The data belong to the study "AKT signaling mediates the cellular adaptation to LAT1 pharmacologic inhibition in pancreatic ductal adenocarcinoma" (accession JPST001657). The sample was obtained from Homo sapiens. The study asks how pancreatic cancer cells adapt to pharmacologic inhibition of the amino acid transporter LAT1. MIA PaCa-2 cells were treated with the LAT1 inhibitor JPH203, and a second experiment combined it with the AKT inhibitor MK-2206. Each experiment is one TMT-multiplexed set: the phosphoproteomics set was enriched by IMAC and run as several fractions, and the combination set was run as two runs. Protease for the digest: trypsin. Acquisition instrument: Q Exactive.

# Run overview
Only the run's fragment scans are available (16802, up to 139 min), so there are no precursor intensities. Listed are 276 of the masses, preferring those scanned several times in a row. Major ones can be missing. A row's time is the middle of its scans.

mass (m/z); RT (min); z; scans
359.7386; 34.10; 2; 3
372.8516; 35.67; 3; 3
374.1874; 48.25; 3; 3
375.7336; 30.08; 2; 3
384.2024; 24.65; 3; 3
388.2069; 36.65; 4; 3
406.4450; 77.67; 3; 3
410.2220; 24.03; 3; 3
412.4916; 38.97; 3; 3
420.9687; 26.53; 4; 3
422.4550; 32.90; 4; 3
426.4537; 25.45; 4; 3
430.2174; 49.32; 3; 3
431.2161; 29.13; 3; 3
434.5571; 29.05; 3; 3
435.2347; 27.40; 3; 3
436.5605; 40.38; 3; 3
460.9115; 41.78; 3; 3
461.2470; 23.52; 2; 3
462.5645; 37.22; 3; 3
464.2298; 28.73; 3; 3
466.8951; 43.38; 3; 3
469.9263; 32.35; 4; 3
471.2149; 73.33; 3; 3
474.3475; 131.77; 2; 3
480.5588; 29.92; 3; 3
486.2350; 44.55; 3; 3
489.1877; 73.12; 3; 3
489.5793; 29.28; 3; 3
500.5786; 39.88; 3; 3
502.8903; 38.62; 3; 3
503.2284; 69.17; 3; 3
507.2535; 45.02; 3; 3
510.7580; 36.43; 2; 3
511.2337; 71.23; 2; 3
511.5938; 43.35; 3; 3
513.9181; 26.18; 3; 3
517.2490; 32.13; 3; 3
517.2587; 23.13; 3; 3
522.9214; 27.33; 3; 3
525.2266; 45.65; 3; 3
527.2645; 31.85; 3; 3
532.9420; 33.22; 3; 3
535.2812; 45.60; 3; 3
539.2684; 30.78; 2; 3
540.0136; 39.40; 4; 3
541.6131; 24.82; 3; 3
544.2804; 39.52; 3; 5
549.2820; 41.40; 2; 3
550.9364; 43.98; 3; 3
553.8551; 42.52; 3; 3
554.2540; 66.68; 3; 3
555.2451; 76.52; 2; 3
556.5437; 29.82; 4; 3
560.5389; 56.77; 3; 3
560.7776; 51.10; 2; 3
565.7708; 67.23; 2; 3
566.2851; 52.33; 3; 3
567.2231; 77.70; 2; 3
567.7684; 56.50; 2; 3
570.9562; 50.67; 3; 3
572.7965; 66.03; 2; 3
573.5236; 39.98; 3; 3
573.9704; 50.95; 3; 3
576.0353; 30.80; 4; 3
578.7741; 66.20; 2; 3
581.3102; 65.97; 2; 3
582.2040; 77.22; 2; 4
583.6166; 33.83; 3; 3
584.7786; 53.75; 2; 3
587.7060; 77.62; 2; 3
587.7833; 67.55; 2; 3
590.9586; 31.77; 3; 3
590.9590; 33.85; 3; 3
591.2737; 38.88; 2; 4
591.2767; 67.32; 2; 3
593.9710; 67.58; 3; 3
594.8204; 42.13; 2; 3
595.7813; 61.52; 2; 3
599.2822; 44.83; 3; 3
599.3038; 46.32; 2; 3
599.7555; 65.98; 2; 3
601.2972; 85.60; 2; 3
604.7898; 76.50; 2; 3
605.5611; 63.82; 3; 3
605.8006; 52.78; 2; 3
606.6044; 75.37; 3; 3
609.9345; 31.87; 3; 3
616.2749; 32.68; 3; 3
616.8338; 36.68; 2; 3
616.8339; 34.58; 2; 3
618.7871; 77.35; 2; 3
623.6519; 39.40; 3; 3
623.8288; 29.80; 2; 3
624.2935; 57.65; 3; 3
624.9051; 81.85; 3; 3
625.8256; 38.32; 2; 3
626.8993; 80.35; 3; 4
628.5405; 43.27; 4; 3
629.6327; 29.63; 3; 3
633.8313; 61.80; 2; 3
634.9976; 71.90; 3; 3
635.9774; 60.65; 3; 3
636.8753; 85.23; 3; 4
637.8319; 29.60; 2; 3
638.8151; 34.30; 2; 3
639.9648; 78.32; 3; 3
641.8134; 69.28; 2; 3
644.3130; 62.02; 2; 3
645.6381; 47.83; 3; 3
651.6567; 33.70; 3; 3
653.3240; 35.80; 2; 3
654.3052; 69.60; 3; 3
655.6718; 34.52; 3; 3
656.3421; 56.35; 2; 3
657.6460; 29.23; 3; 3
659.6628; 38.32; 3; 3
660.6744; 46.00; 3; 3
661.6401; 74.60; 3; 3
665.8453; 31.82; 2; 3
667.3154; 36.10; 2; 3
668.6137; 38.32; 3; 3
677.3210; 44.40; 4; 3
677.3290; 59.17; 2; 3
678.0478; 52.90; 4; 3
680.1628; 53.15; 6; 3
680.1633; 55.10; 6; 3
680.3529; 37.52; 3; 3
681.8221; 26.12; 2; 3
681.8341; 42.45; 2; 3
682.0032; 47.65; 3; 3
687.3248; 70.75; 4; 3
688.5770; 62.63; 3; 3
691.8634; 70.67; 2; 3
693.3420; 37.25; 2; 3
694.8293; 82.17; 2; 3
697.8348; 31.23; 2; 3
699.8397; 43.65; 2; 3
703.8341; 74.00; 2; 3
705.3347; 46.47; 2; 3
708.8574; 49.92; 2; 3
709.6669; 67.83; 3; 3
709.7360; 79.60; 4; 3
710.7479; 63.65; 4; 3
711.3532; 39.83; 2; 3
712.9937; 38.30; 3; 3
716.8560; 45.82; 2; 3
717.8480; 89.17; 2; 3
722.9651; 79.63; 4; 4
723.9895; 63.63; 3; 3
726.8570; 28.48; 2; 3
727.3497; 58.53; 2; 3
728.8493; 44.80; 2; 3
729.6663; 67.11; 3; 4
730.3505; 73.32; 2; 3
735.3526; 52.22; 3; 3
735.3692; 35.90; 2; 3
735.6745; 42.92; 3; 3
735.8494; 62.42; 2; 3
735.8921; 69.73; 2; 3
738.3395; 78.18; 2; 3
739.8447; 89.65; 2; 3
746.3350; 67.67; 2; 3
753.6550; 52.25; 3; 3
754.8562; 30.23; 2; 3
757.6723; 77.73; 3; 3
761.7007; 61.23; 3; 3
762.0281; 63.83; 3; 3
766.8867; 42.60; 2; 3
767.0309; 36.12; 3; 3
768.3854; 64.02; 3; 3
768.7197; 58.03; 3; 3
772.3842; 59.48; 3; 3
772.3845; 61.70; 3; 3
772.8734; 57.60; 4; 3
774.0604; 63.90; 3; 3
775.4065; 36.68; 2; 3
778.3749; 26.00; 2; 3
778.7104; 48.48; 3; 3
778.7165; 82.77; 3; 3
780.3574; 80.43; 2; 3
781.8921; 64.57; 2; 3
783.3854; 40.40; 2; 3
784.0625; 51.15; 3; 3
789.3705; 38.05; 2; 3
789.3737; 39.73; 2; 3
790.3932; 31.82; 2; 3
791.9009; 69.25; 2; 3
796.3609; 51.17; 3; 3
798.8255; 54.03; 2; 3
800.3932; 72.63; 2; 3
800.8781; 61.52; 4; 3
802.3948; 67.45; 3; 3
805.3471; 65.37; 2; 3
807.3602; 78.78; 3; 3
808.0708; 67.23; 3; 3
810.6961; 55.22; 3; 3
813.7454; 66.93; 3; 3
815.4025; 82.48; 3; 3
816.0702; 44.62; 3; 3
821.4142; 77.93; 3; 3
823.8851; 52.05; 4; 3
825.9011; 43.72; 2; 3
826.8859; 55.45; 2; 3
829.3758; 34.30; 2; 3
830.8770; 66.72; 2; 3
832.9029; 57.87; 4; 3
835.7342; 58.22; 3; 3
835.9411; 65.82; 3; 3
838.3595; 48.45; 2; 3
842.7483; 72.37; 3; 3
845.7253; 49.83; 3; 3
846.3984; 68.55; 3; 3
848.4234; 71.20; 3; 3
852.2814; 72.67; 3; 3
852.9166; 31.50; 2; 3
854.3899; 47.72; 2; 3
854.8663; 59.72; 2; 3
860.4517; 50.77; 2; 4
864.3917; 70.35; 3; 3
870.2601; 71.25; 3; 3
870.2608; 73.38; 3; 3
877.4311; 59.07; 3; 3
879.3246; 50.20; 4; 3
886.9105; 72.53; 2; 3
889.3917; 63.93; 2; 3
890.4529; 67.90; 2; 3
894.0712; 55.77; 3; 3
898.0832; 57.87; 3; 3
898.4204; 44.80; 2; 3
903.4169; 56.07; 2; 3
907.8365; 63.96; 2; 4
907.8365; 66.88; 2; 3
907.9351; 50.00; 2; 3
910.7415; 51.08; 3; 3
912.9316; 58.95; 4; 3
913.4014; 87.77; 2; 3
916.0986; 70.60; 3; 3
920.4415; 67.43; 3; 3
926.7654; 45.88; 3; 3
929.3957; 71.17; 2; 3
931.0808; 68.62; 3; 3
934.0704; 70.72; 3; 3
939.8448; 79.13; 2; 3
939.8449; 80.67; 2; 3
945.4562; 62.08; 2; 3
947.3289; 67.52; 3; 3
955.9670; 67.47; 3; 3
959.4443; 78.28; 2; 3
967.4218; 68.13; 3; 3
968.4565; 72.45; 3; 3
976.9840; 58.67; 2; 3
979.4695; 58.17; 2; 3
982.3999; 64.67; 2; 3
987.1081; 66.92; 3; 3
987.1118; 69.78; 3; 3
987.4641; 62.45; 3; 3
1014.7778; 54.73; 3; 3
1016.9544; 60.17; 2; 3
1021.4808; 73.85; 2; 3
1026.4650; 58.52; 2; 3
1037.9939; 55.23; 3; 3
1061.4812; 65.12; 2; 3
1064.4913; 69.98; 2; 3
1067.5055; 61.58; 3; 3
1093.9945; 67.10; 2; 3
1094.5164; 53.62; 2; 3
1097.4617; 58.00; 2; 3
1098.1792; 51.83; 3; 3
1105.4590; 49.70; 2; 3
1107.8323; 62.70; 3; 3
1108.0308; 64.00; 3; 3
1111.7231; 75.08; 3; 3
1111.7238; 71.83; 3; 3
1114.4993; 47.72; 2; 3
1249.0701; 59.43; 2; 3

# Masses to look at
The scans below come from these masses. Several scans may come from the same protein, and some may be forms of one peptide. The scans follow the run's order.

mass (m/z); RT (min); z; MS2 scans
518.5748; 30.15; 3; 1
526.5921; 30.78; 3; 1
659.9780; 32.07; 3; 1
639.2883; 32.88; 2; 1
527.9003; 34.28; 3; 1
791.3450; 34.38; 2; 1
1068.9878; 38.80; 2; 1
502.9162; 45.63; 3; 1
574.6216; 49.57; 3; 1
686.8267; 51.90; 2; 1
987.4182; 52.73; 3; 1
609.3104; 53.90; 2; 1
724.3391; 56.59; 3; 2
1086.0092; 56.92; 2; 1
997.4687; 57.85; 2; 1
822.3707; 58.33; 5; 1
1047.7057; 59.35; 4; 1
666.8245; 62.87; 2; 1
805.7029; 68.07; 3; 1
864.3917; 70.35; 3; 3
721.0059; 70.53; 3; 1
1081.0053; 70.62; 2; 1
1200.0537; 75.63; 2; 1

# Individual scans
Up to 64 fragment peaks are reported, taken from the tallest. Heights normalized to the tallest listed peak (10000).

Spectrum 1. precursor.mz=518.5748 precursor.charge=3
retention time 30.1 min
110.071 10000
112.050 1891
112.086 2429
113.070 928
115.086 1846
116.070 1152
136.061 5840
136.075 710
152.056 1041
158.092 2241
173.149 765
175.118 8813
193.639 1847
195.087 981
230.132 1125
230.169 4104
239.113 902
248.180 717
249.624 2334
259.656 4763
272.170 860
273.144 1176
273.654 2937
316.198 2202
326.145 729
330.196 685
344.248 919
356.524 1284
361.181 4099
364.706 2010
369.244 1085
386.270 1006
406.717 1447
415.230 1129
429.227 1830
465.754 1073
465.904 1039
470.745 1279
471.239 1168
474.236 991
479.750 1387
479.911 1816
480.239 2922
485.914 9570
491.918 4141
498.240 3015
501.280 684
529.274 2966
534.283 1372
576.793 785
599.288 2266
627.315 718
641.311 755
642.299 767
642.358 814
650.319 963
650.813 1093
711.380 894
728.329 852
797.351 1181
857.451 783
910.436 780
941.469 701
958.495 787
Top hit: [+229.1629]-RC[+57.0215]LS[+79.9663]ETHGER (0.99)
Protein: E3 SUMO-protein ligase CBX4 (CBX4, O00257)
Peaks accounted for:
175.118,y1
361.181,y3
498.240,y4
249.624,y4 2+
599.288,y5
728.329,y6
386.270,b1
193.639,b1 2+
273.654,b2 2+
330.196,b3 2+
158.092,y1-NH3
797.351,y7-H3PO4
910.436,y8-H3PO4
529.274,b2-NH3
642.358,b3-NH3
364.706,b4-H3PO4 2+
857.451,b5-H3PO4
429.227,b5-H3PO4 2+
958.495,b6-H3PO4
479.750,b6-H3PO4 2+
576.793,b8-H3PO4 2+
641.311,b9-H3PO4 2+
485.914,precursor-H3PO4 3+
195.087,internal-HG
239.113,internal-TH
110.071,imm. H
112.086,imm. R-NH3
230.169,tag ion

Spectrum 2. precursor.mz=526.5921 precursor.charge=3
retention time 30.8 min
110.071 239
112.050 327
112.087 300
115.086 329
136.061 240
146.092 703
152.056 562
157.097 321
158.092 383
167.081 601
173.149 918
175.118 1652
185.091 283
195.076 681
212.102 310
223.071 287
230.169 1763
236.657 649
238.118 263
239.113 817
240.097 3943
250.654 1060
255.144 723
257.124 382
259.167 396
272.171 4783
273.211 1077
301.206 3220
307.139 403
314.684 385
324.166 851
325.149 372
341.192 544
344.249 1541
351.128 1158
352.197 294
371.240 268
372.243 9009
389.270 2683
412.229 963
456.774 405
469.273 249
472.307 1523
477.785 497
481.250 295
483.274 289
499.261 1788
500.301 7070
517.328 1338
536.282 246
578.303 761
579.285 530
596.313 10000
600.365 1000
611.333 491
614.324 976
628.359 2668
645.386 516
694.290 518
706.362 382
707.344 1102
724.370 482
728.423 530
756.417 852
Top hit: [+229.1629]-AAQQQQPSAS[+79.9663]PR (0.98)
Protein: Protein polybromo-1 (PBRM1, Q86U86)
Peaks accounted for:
175.118,y1
272.171,y2
694.290,y6
301.206,b1
372.243,b2
500.301,b3
628.359,b4
756.417,b5
158.092,y1-NH3
255.144,y2-NH3
341.192,y3-H3PO4
412.229,y4-H3PO4
499.261,y5-H3PO4
596.313,y6-H3PO4
724.370,y7-H3PO4
483.274,b3-NH3
611.333,b4-NH3
273.211,a1
344.249,a2
472.307,a3
600.365,a4
728.423,a5
157.097,internal-PS-CO
167.081,internal-PS-H2O
185.091,internal-PS
257.124,internal-QQ
112.087,imm. R-NH3
230.169,tag ion

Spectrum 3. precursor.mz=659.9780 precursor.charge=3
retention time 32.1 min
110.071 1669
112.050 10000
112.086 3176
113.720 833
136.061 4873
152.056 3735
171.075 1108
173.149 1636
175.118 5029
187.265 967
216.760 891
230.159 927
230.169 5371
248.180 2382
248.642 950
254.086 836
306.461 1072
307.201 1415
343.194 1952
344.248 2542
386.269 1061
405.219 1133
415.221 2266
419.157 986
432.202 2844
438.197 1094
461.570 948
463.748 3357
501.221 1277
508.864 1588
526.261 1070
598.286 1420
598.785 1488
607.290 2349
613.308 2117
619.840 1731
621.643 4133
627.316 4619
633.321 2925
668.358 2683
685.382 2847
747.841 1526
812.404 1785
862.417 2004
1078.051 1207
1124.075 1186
Top hit: [+229.1629]-RPSDSGPPAERS[+79.9663]PC[+57.0215]R (0.99)
Protein: Rhotekin (RTKN, Q9BST9)
Peaks accounted for:
175.118,y1
432.202,y3
386.269,b1
685.382,b4
343.194,b4 2+
415.221,b6 2+
463.748,b7 2+
501.221,y4-H3PO4
526.261,y9-H3PO4 2+
598.286,y11-H3PO4 2+
747.841,y14-H3PO4 2+
668.358,b4-NH3
812.404,b6-NH3
627.316,precursor-H3PO4 3+
112.086,imm. R-NH3
230.169,tag ion
598.785,y11-H3PO4 2+ isotope

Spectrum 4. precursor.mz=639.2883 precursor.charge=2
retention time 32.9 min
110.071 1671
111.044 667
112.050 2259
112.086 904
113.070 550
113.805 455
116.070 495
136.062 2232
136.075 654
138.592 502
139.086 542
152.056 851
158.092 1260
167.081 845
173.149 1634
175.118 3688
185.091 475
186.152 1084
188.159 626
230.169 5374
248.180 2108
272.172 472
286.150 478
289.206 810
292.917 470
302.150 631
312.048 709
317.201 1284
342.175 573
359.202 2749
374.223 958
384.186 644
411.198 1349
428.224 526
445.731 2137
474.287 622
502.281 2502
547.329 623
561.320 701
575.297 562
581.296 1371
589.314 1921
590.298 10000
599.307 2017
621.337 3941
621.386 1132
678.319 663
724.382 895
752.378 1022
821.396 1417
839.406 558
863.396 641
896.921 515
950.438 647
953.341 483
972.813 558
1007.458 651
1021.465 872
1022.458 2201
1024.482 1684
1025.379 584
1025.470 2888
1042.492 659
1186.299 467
Top hit: [+229.1629]-SGQSYS[+79.9663]PSR (0.98)
Protein: ATPase WRNIP1 (WRNIP1, Q96S55)
Peaks accounted for:
175.118,y1
359.202,y3
317.201,b1
374.223,b2
502.281,b3
589.314,b4
752.378,b5
158.092,y1-NH3
342.175,y3-NH3
428.224,y4-H3PO4
678.319,y6-H3PO4
863.396,y8-H3PO4
821.396,b6-H3PO4
289.206,a1
474.287,a3
561.320,a4
724.382,a5
590.298,precursor-H3PO4 2+
112.086,imm. R-NH3
136.075,imm. Y
230.169,tag ion

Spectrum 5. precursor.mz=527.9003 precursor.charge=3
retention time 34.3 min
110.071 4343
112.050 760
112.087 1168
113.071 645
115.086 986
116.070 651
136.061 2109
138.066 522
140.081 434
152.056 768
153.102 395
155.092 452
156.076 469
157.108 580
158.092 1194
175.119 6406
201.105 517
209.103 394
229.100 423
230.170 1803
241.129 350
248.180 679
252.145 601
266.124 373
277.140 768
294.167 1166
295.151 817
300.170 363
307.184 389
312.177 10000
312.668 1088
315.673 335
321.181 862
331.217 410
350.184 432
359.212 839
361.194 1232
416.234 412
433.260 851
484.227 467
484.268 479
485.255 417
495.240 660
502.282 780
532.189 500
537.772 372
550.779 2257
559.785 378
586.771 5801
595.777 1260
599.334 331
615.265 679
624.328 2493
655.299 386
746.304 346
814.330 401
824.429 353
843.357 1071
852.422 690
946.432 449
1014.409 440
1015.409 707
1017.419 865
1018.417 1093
Top hit: [+229.1629]-EGS[+79.9663]RPMMGDHR (0.99)
Protein: Scaffold attachment factor B2 (SAFB2, Q14151)
Peaks accounted for:
175.119,y1
312.177,y2
484.227,y4
615.265,y5
746.304,y6
843.357,y7
359.212,b1
416.234,b2
157.108,y1-H2O
158.092,y1-NH3
294.167,y2-H2O
295.151,y2-NH3
485.255,b3-H3PO4
321.181,b4-H3PO4 2+
586.771,b9-H3PO4 2+
655.299,b10-H3PO4 2+
331.217,a1
495.240,precursor-H3PO4 3+
201.105,internal-PM-CO
229.100,internal-PM
532.189,internal-PMMGD
110.071,imm. H
112.087,imm. R-NH3
230.170,tag ion

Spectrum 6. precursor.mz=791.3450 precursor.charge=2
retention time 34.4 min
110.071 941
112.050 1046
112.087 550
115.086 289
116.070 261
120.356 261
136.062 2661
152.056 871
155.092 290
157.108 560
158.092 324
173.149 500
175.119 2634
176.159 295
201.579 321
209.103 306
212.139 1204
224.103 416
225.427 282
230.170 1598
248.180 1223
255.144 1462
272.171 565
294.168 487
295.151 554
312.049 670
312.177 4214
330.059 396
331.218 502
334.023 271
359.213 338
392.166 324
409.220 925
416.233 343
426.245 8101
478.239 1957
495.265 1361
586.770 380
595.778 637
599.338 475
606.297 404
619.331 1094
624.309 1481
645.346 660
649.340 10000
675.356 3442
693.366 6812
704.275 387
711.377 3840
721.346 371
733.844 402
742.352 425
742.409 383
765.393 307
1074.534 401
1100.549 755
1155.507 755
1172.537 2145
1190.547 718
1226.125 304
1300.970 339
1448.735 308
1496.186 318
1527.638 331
Same neutral mass as scan 5, in a different charge state and at about the same time. Recurring here: that scan's b1, b2, y1 and y2.
Top hit: [+229.1629]-EGS[+79.9663]RPMMGDHR (0.99)
Protein: Scaffold attachment factor B2 (SAFB2, Q14151)
Peaks accounted for:
175.119,y1
312.177,y2
359.213,b1
416.233,b2
157.108,y1-H2O
158.092,y1-NH3
294.168,y2-H2O
295.151,y2-NH3
1172.537,b9-H3PO4
586.770,b9-H3PO4 2+
331.218,a1
742.352,precursor-H3PO4 2+
110.071,imm. H
112.087,imm. R-NH3
230.170,tag ion

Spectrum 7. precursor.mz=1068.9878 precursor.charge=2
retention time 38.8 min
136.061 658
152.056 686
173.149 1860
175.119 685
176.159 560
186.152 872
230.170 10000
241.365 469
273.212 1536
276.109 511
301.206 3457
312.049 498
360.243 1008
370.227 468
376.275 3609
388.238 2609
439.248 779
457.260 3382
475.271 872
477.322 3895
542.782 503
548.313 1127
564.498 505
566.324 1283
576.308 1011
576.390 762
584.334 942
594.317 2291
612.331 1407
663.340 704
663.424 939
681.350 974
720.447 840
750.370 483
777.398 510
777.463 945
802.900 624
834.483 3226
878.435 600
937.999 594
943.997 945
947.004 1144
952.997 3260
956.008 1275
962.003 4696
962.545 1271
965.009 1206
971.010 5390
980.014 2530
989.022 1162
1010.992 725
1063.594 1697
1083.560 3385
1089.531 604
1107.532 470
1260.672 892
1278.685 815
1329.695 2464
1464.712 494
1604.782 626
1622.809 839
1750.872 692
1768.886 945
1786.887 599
Top hit: [+229.1629]-ASSHS[+79.9663]S[+79.9663]QTQGGGSVTK[+229.1629] (0.95)
Protein: Prelamin-A/C (LMNA, P02545)
Peaks accounted for:
376.275,y1
477.322,y2
576.390,y3
663.424,y4
720.447,y5
777.463,y6
834.483,y7
962.545,y8
1063.594,y9
301.206,b1
388.238,b2
475.271,b3
612.331,b4
1260.672,y11-H3PO4
370.227,b2-H2O
457.260,b3-H2O
594.317,b4-H2O
681.350,b5-H3PO4
273.212,a1
360.243,a2
584.334,a4
230.170,tag ion

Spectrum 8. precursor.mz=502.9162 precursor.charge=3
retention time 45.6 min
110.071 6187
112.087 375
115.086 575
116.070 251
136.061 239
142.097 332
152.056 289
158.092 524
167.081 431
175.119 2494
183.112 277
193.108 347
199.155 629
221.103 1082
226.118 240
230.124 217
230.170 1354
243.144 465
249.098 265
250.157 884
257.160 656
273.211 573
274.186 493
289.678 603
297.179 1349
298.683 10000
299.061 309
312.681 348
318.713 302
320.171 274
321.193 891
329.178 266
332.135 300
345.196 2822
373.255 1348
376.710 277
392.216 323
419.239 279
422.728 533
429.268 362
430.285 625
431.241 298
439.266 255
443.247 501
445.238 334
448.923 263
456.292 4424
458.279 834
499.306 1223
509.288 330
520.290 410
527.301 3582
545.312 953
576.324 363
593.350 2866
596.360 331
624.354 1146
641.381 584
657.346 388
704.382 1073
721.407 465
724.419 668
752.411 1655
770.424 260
Top hit: [+229.1629]-DLS[+79.9663]PQHM[+15.9949]VVR (0.99)
Protein: Histidine--tRNA ligase, mitochondrial (HARS2, P49590)
Peaks accounted for:
175.119,y1
274.186,y2
373.255,y3
520.290,y4
657.346,y5
329.178,y5 2+
345.196,b1
458.279,b2
158.092,y1-NH3
257.160,y2-NH3
456.292,y4-CH4SO
593.350,y5-CH4SO
297.179,y5-CH4SO 2+
721.407,y6-CH4SO
527.301,b3-H3PO4
624.354,b4-H3PO4
752.411,b5-H3PO4
445.238,b6-H3PO4 2+
430.285,a2
110.071,imm. H
112.087,imm. R-NH3
230.170,tag ion

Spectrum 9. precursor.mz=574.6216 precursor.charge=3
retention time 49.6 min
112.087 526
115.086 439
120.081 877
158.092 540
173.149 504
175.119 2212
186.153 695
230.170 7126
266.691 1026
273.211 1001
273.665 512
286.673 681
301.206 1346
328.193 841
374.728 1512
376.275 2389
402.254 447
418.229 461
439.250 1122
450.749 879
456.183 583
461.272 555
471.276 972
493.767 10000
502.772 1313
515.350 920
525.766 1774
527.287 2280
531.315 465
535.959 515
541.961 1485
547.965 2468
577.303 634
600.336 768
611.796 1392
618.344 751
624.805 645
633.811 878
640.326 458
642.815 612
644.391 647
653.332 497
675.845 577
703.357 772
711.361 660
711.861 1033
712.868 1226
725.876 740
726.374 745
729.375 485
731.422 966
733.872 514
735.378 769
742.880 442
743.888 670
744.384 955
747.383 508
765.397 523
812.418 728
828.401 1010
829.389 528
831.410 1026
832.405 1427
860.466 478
Top hit: [+229.1629]-ATS[+79.9663]FEESERK[+229.1629] (0.98)
Protein: Rho GTPase-activating protein 29 (ARHGAP29, Q52LW3)
Peaks accounted for:
376.275,y1
266.691,y2 2+
374.728,y4 2+
439.250,y5 2+
577.303,y7 2+
301.206,b1
402.254,b2
515.350,y2-NH3
644.391,y3-NH3
731.422,y4-NH3
860.466,y5-NH3
471.276,b3-H3PO4
618.344,b4-H3PO4
747.383,b5-H3PO4
624.805,b9-H3PO4 2+
273.211,a1
541.961,precursor-H3PO4 3+
112.087,imm. R-NH3
120.081,imm. F
230.170,tag ion

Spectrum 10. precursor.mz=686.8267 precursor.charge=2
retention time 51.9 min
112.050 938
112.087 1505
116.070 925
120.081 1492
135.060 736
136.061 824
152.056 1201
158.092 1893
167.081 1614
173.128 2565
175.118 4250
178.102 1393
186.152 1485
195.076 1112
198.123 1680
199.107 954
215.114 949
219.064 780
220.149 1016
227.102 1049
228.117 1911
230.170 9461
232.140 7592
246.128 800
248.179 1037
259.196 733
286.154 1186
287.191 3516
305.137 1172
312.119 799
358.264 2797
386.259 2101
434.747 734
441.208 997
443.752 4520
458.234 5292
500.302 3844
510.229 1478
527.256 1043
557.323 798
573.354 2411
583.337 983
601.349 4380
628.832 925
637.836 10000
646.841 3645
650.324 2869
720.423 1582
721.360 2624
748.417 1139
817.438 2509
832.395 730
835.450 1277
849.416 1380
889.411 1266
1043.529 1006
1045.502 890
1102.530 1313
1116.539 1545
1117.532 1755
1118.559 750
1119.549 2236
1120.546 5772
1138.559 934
Top hit: [+229.1629]-GVNTFS[+79.9663]PEGR (0.99)
Protein: Proteasome subunit alpha type-5 (PSMA5, P28066)
Peaks accounted for:
175.118,y1
232.140,y2
458.234,y4
287.191,b1
386.259,b2
500.302,b3
601.349,b4
748.417,b5
158.092,y1-NH3
215.114,y2-NH3
441.208,y4-NH3
527.256,y5-H3PO4
889.411,y8-H3PO4
583.337,b4-H2O
817.438,b6-H3PO4
1043.529,b8-H3PO4
259.196,a1
358.264,a2
573.354,a4
720.423,a5
637.836,precursor-H3PO4 2+
199.107,internal-PE-CO
227.102,internal-PE
112.087,imm. R-NH3
120.081,imm. F
230.170,tag ion

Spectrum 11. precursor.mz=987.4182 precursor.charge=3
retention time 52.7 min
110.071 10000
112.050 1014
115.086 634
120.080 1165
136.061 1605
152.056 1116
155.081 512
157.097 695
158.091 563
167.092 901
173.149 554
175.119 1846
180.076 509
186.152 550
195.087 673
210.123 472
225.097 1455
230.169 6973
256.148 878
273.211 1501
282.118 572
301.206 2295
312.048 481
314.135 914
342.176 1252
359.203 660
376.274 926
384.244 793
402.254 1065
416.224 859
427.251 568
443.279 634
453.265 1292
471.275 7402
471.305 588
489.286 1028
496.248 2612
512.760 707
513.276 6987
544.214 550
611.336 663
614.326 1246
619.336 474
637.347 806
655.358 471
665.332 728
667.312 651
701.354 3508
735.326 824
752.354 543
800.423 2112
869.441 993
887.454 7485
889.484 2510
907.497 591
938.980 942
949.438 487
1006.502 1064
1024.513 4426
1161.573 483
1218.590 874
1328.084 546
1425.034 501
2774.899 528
Top hit: [+229.1629]-ATS[+79.9663]PSS[+79.9663]SVSGDFDDGHHSVSTPGPSR (0.25); [+229.1629]-ATS[+79.9663]PSSS[+79.9663]VSGDFDDGHHSVSTPGPSR (0.20); [+229.1629]-ATSPS[+79.9663]S[+79.9663]SVSGDFDDGHHSVSTPGPSR (0.15); [+229.1629]-ATSPS[+79.9663]SS[+79.9663]VSGDFDDGHHSVSTPGPSR (0.10)
Protein: Protein polybromo-1 (PBRM1, Q86U86), if the peptide is right
Peaks accounted for, taking the likeliest candidate:
175.119,y1
359.203,y3
416.224,y4
513.276,y5
614.326,y6
701.354,y7
800.423,y8
887.454,y9
1024.513,y10
512.760,y10 2+
1161.573,y11
1218.590,y12
667.312,y13 2+
301.206,b1
402.254,b2
158.091,y1-NH3
342.176,y3-NH3
496.248,y5-NH3
869.441,y9-H2O
1006.502,y10-H2O
384.244,b2-H2O
471.275,b3-H3PO4
655.358,b5-H3PO4
735.326,b5-H2O
273.211,a1
155.081,internal-PG
167.092,internal-GH-CO
195.087,internal-GH
225.097,internal-HS
110.071,imm. H
120.080,imm. F
230.169,tag ion

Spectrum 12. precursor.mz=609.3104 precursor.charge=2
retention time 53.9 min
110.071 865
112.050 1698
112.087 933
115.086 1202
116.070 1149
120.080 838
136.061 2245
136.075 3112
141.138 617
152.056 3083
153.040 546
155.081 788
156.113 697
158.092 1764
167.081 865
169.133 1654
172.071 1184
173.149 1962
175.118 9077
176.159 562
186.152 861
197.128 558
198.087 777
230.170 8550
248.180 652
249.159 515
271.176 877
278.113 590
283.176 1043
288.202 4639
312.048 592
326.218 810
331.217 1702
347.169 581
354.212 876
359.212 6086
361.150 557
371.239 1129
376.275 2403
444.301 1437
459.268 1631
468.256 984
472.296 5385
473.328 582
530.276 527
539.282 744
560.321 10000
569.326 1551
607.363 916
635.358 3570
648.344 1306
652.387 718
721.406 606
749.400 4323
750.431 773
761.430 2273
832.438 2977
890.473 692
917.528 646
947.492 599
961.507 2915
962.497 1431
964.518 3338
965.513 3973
Top hit: [+229.1629]-ELYNT[+79.9663]IR (0.90); [+229.1629]-EIYNT[+79.9663]IR (0.05)
Protein: Protein polybromo-1 (PBRM1, Q86U86) (or a close relative)
Peaks accounted for, taking the likeliest candidate:
175.118,y1
288.202,y2
359.212,b1
472.296,b2
635.358,b3
749.400,b4
158.092,y1-NH3
271.176,y2-NH3
371.239,y3-H3PO4
648.344,y5-H3PO4
761.430,y6-H3PO4
832.438,b5-H3PO4
331.217,a1
444.301,a2
607.363,a3
721.406,a4
560.321,precursor-H3PO4 2+
278.113,internal-YN
112.087,imm. R-NH3
136.075,imm. Y
230.170,tag ion

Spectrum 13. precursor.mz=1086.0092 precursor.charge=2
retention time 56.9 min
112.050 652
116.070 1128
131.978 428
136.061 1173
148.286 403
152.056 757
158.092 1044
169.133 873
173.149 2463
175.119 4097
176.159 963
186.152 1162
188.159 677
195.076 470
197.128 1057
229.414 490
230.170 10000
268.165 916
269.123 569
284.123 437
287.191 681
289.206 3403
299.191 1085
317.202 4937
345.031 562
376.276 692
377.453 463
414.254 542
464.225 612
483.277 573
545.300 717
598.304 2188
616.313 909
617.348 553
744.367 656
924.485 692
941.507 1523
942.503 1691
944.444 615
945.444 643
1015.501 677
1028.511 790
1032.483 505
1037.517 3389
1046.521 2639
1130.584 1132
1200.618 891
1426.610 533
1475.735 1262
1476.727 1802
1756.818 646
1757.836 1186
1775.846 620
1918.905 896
Top hit: [+229.1629]-SPS[+79.9663]DSSTASTPVAEQIER (0.80); [+229.1629]-SPSDS[+79.9663]STASTPVAEQIER (0.10)
Protein: Drebrin (DBN1, Q16643)
Peaks accounted for, taking the likeliest candidate:
175.119,y1
545.300,y4
941.507,y8
1200.618,y11
1475.735,y14
317.202,b1
414.254,b2
1426.610,b12
158.092,y1-NH3
924.485,y8-NH3
1756.818,y17-H3PO4
483.277,b3-H3PO4
598.304,b4-H3PO4
944.444,b8-H3PO4
289.206,a1
268.165,internal-PVA
230.170,tag ion
942.503,y8 isotope
945.444,b8-H3PO4 isotope
1476.727,y14 isotope

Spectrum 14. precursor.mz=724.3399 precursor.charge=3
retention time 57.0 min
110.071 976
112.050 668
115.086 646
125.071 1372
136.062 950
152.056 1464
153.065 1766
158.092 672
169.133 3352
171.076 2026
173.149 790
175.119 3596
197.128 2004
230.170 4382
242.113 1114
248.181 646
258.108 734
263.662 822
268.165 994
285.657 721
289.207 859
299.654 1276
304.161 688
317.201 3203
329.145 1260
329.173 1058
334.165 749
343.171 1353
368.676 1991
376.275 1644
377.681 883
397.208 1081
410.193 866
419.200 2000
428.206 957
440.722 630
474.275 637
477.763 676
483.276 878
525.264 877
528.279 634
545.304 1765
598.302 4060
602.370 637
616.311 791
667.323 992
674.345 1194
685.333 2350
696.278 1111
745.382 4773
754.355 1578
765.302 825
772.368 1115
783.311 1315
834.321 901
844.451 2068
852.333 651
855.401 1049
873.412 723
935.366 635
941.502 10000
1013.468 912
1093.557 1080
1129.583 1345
Top hit: [+229.1629]-SPS[+79.9663]DSSTASTPVAEQIER (0.95)
Protein: Drebrin (DBN1, Q16643)
Peaks accounted for:
175.119,y1
304.161,y2
545.304,y4
674.345,y5
745.382,y6
844.451,y7
941.502,y8
1129.583,y10
317.201,b1
696.278,b4
783.311,b5
158.092,y1-NH3
528.279,y4-NH3
483.276,b3-H3PO4
598.302,b4-H3PO4
685.333,b5-H3PO4
765.302,b5-H2O
772.368,b6-H3PO4
852.333,b6-H2O
873.412,b7-H3PO4
289.207,a1
169.133,internal-PV-CO
197.128,internal-PV
258.108,internal-EQ
268.165,internal-PVA
329.145,internal-AEQ
397.208,internal-PVAE
525.264,internal-PVAEQ
230.170,tag ion

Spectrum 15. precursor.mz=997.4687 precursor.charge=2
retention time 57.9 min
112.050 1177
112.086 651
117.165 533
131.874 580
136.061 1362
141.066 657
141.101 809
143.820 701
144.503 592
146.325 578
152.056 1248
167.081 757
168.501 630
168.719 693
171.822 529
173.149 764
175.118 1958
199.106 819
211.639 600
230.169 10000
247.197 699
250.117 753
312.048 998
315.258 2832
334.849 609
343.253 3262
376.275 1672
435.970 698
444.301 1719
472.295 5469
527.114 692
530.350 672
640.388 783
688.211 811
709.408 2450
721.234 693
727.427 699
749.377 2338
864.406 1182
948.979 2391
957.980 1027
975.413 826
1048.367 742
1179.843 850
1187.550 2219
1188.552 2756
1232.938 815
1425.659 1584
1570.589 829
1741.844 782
Top hit: [+229.1629]-LEPAS[+79.9663]PPEDTSAEVSR (0.90)
Protein: General transcription factor II-I repeat domain-containing protein 1 (GTF2IRD1, Q9UHL9)
Peaks accounted for:
175.118,y1
749.377,y7
864.406,y8
1187.550,y11
343.253,b1
472.295,b2
640.388,b4
709.408,b5-H3PO4
315.258,a1
444.301,a2
112.086,imm. R-NH3
230.169,tag ion
1188.552,y11 isotope

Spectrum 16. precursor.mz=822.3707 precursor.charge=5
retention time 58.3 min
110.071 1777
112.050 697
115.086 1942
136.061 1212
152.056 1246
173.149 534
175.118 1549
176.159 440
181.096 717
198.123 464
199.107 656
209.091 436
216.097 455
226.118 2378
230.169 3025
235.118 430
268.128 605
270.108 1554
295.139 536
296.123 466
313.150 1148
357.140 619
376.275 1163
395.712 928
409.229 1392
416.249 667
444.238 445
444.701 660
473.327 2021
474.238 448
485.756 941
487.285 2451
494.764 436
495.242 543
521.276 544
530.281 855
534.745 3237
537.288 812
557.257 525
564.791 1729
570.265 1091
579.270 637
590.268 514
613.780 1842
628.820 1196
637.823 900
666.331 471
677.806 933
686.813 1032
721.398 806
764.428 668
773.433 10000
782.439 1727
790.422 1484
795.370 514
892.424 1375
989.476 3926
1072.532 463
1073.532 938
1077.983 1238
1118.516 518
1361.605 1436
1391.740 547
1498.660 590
Top hit: [+229.1629]-WAPHS[+79.9663]PTASQPQSPGDPTSLEEHGGEEPPEEQPHR (0.99)
Protein: Isoform 4 of Microtubule cross-linking factor 1 (MTCL1, Q9Y4B5-4)
Peaks accounted for:
175.118,y1
409.229,y3
537.288,y4
666.331,y5
795.370,y6
892.424,y7
989.476,y8
495.242,y8 2+
1118.516,y9
1361.605,y12
1498.660,y13
1077.983,y19 2+
416.249,b1
487.285,b2
721.398,b4
444.701,b5 2+
579.270,b8 2+
686.813,b10 2+
790.422,b5-H3PO4
395.712,b5-H3PO4 2+
444.238,b6-H3PO4 2+
494.764,b7-H3PO4 2+
534.745,b7-H2O 2+
530.281,b8-H3PO4 2+
570.265,b8-H2O 2+
613.780,b9-H2O 2+
637.823,b10-H3PO4 2+
677.806,b10-H2O 2+
181.096,internal-PT-H2O
198.123,internal-QP-CO
199.107,internal-PT
216.097,internal-SQ
226.118,internal-QP
235.118,internal-PH
270.108,internal-PGD
295.139,internal-SQP-H2O
313.150,internal-SQP
357.140,internal-SPGD
110.071,imm. H
230.169,tag ion

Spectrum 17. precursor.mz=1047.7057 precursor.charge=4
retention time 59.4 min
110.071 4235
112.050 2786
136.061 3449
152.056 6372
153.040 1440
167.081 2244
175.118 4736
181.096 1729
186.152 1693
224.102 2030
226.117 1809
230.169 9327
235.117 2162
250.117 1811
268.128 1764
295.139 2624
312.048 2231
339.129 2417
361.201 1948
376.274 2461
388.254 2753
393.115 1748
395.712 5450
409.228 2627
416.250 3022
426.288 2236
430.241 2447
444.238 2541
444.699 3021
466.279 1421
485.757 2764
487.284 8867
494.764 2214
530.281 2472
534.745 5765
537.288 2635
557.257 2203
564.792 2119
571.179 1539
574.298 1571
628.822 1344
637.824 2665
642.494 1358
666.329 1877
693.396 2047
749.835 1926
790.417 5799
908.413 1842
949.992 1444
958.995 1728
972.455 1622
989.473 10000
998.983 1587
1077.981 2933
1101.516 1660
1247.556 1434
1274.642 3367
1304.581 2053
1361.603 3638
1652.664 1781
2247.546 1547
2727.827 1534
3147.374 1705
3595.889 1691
Against scan 16, the neutral mass is about 79.98 Da heavier. Shared peaks include that scan's b5 2+, y1, y3, y4, y5, y8, y12 and y19 2+.
Top hit: [+229.1629]-WAPHS[+79.9663]PTASQPQS[+79.9663]PGDPTSLEEHGGEEPPEEQPHR (0.90)
Protein: Isoform 4 of Microtubule cross-linking factor 1 (MTCL1, Q9Y4B5-4)
Peaks accounted for:
175.118,y1
409.228,y3
537.288,y4
666.329,y5
989.473,y8
1247.556,y10
1304.581,y11
1361.603,y12
749.835,y13 2+
1077.981,y19 2+
416.250,b1
487.284,b2
361.201,b4 2+
444.699,b5 2+
972.455,y8-NH3
790.417,b5-H3PO4
395.712,b5-H3PO4 2+
444.238,b6-H3PO4 2+
494.764,b7-H3PO4 2+
534.745,b7-H2O 2+
530.281,b8-H3PO4 2+
1274.642,b10-H3PO4
637.824,b10-H3PO4 2+
388.254,a1
226.117,internal-QP
235.117,internal-PH
393.115,internal-PQS[+79.9663]
110.071,imm. H
230.169,tag ion

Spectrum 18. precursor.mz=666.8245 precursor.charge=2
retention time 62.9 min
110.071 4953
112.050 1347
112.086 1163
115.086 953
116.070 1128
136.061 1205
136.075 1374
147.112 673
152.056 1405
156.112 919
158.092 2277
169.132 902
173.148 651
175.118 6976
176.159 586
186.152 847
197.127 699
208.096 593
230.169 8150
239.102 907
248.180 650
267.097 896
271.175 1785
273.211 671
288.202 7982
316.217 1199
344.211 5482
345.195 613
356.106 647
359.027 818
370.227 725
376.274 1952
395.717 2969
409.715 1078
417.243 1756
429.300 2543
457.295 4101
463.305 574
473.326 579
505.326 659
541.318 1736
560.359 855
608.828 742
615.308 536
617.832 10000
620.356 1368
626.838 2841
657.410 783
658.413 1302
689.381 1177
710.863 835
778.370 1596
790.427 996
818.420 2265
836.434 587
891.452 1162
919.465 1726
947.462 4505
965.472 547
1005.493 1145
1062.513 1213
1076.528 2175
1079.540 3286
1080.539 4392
Top hit: [+229.1629]-NIYS[+79.9663]EELR (0.99)
Protein: Prelamin-A/C (LMNA, P02545)
Peaks accounted for:
175.118,y1
288.202,y2
417.243,y3
344.211,b1
457.295,b2
620.356,b3
158.092,y1-NH3
271.175,y2-NH3
615.308,y5-H3PO4
778.370,y6-H3PO4
891.452,y7-H3PO4
689.381,b4-H3PO4
818.420,b5-H3PO4
947.462,b6-H3PO4
316.217,a1
429.300,a2
617.832,precursor-H3PO4 2+
112.086,imm. R-NH3
136.075,imm. Y
230.169,tag ion

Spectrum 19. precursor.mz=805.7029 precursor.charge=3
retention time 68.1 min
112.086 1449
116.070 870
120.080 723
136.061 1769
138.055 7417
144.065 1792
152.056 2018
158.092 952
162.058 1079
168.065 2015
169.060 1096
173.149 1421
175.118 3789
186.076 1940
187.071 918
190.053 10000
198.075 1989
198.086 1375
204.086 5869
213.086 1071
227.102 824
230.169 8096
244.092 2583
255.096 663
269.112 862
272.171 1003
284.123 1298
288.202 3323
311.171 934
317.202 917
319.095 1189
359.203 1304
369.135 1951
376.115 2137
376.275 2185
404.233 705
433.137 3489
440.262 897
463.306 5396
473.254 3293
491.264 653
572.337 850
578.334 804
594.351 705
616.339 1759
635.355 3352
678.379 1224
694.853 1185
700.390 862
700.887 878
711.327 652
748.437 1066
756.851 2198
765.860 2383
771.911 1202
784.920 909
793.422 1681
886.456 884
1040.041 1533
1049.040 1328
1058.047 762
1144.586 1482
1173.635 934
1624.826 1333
Top hit: [+42.0106]-M[+15.9949]EGGLADGEPDRTS[+79.9663]LLGDSK[+229.1629] (0.60); [+42.0106]-M[+15.9949]EGGLADGEPDRT[+79.9663]SLLGDSK[+229.1629] (0.40)
Protein: Oxysterol-binding protein-related protein 8 (OSBPL8, Q9BZF1)
Peaks accounted for, taking the likeliest candidate:
376.275,y1
463.306,y2
578.334,y3
635.355,y4
748.437,y5
190.053,b1
319.095,b2
376.115,b3
433.137,b4
594.351,y9-H3PO4 2+
700.390,y11-H3PO4 2+
793.422,y13-H3PO4 2+
886.456,y15-H3PO4 2+
255.096,b2-CH4SO
162.058,a1
244.092,internal-EGG
284.123,internal-GEP
112.086,imm. R-NH3
230.169,tag ion
700.887,y11-H3PO4 2+ isotope

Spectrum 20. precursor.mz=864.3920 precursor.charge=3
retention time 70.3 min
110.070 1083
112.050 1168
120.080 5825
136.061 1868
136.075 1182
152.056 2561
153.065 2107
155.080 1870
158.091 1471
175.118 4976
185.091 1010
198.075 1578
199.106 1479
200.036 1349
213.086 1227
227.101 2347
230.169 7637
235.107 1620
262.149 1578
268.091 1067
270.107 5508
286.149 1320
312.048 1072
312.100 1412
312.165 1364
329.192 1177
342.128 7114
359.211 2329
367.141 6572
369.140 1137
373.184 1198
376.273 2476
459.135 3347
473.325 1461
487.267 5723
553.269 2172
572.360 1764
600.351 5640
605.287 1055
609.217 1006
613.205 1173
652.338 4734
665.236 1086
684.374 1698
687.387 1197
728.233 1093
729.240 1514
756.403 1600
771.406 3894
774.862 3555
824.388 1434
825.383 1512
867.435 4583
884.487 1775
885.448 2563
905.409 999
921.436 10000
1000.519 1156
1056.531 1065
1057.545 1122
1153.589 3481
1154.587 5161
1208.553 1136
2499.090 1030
Top hit: [+229.1629]-EQISS[+79.9663]EPEDFAQPGDVYSQR (0.90); [+229.1629]-EQIS[+79.9663]SEPEDFAQPGDVYSQR (0.05)
Protein: Zinc finger protein 407 (ZNF407, Q9C0G0)
Peaks accounted for, taking the likeliest candidate:
175.118,y1
553.269,y4
652.338,y5
824.388,y7
921.436,y8
359.211,b1
487.267,b2
600.351,b3
687.387,b4
158.091,y1-NH3
286.149,y2-NH3
373.184,y3-NH3
756.403,b5-H3PO4
885.448,b6-H3PO4
572.360,a3
270.107,internal-PGD
342.128,internal-PED
120.080,imm. F
136.075,imm. Y
230.169,tag ion

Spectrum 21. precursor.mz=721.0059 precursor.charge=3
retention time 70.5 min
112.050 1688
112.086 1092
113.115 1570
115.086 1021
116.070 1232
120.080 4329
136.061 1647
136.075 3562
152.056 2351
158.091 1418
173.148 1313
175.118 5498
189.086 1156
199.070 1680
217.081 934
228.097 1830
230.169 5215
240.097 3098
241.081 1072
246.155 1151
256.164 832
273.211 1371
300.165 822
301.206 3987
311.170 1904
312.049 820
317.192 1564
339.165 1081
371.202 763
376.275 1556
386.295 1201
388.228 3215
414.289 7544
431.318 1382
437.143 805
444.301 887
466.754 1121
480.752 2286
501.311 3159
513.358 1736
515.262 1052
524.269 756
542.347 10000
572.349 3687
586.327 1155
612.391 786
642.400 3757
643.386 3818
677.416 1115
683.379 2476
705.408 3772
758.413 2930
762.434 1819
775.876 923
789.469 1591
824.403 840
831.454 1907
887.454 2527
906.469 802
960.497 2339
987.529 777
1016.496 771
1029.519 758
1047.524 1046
Top hit: [+229.1629]-ALQYGS[+79.9663]ESEEDAALAAAR (0.95)
Protein: Protein polybromo-1 (PBRM1, Q86U86)
Peaks accounted for:
175.118,y1
246.155,y2
317.192,y3
388.228,y4
501.311,y5
572.349,y6
643.386,y7
758.413,y8
887.454,y9
1016.496,y10
301.206,b1
414.289,b2
542.347,b3
705.408,b4
762.434,b5
158.091,y1-NH3
300.165,y3-NH3
371.202,y4-NH3
831.454,b6-H3PO4
960.497,b7-H3PO4
1047.524,b8-H3PO4
273.211,a1
386.295,a2
677.416,a4
189.086,internal-ES-CO
199.070,internal-ES-H2O
217.081,internal-ES
256.164,internal-AAL
112.086,imm. R-NH3
136.075,imm. Y
230.169,tag ion

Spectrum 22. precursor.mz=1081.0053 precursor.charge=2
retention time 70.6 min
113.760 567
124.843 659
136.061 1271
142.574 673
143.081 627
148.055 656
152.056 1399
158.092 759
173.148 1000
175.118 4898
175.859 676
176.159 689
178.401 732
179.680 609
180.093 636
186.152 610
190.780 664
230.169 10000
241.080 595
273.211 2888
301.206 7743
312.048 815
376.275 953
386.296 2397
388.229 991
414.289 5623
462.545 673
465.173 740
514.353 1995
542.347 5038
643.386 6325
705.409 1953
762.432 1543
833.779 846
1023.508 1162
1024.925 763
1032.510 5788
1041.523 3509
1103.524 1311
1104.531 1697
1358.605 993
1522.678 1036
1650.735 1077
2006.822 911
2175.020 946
Same neutral mass as scan 21, at another charge and at about the same time. Recurring here: scan 21's b1, b2, b3, b4, b5, y1, y4 and y7.
Top hit: [+229.1629]-ALQYGS[+79.9663]ESEEDAALAAAR (0.98)
Protein: Protein polybromo-1 (PBRM1, Q86U86)
Peaks accounted for:
175.118,y1
388.229,y4
643.386,y7
1103.524,y11
301.206,b1
414.289,b2
542.347,b3
705.409,b4
762.432,b5
158.092,y1-NH3
1358.605,y14-H3PO4
273.211,a1
386.296,a2
514.353,a3
143.081,internal-AA
230.169,tag ion
1104.531,y11 isotope

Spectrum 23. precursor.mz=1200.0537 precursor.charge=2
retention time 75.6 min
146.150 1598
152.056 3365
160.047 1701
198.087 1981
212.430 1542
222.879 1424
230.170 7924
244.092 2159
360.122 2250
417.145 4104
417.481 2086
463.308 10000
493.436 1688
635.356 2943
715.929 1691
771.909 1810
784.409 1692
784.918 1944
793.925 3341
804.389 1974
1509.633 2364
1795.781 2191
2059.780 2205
Top hit: [+42.0106]-MEGGLADGEPDRTS[+79.9663]LLGDSK[+229.1629] (0.35); [+42.0106]-MEGGLADGEPDRT[+79.9663]SLLGDSK[+229.1629] (0.25)
Protein: Oxysterol-binding protein-related protein 8 (OSBPL8, Q9BZF1), if the peptide is right
Peaks accounted for, taking the likeliest candidate:
463.308,y2
635.356,y4
360.122,b3
417.145,b4
244.092,internal-EGG
230.170,tag ion

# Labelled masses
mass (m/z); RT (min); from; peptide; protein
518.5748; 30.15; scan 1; [+229.1629]-RC[+57.0215]LS[+79.9663]ETHGER; CBX4
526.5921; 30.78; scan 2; [+229.1629]-AAQQQQPSAS[+79.9663]PR; PBRM1
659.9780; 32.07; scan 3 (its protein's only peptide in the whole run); [+229.1629]-RPSDSGPPAERS[+79.9663]PC[+57.0215]R; RTKN (rests on one peptide)
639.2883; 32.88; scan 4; [+229.1629]-SGQSYS[+79.9663]PSR; WRNIP1
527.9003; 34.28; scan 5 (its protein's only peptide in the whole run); [+229.1629]-EGS[+79.9663]RPMMGDHR; SAFB2 (rests on one peptide)
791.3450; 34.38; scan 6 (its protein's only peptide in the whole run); [+229.1629]-EGS[+79.9663]RPMMGDHR; SAFB2 (rests on one peptide)
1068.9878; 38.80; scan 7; [+229.1629]-ASSHS[+79.9663]S[+79.9663]QTQGGGSVTK[+229.1629]; LMNA
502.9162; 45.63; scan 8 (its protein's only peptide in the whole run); [+229.1629]-DLS[+79.9663]PQHM[+15.9949]VVR; HARS2 (rests on one peptide)
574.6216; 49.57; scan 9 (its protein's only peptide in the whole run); [+229.1629]-ATS[+79.9663]FEESERK[+229.1629]; ARHGAP29 (rests on one peptide)
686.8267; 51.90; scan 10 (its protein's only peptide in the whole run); [+229.1629]-GVNTFS[+79.9663]PEGR; PSMA5 (rests on one peptide)
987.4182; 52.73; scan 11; [+229.1629]-ATS[+79.9663]PSS[+79.9663]SVSGDFDDGHHSVSTPGPSR (only a guess); PBRM1, if the peptide is right
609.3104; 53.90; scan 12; [+229.1629]-ELYNT[+79.9663]IR; PBRM1 (or a close relative)
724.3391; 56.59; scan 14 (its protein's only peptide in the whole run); [+229.1629]-SPS[+79.9663]DSSTASTPVAEQIER; DBN1 (rests on one peptide)
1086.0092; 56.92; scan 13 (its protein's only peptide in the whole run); [+229.1629]-SPS[+79.9663]DSSTASTPVAEQIER (site uncertain); DBN1 (rests on one peptide)
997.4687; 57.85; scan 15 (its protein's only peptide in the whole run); [+229.1629]-LEPAS[+79.9663]PPEDTSAEVSR; GTF2IRD1 (rests on one peptide)
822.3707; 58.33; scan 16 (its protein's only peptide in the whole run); [+229.1629]-WAPHS[+79.9663]PTASQPQSPGDPTSLEEHGGEEPPEEQPHR; MTCL1 (rests on one peptide)
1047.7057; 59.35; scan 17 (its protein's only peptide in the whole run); [+229.1629]-WAPHS[+79.9663]PTASQPQS[+79.9663]PGDPTSLEEHGGEEPPEEQPHR; MTCL1 (rests on one peptide)
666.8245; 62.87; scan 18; [+229.1629]-NIYS[+79.9663]EELR; LMNA
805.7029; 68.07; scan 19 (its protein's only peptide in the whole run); [+42.0106]-M[+15.9949]EGGLADGEPDRTS[+79.9663]LLGDSK[+229.1629] (site uncertain); OSBPL8 (rests on one peptide)
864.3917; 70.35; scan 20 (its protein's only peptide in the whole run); [+229.1629]-EQISS[+79.9663]EPEDFAQPGDVYSQR (site uncertain); ZNF407 (rests on one peptide)
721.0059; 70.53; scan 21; [+229.1629]-ALQYGS[+79.9663]ESEEDAALAAAR; PBRM1
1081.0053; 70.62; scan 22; [+229.1629]-ALQYGS[+79.9663]ESEEDAALAAAR; PBRM1
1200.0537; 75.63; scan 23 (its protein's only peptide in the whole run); [+42.0106]-MEGGLADGEPDRTS[+79.9663]LLGDSK[+229.1629] (only a guess); OSBPL8, if the peptide is right (rests on one peptide)

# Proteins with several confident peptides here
- Scans 2, 12, 21 and 22: 3 peptides of Protein polybromo-1 (PBRM1, Q86U86). These scans cover residues 52-58, 348-365 and 1444-1455 of its 1689 residues. 1 of the peptides could also come from a close relative. Scan 11 may belong here too.
- Scans 7 and 18: 2 peptides of Prelamin-A/C (LMNA, P02545). These scans cover residues 209-216 and 402-417 of its 664 residues.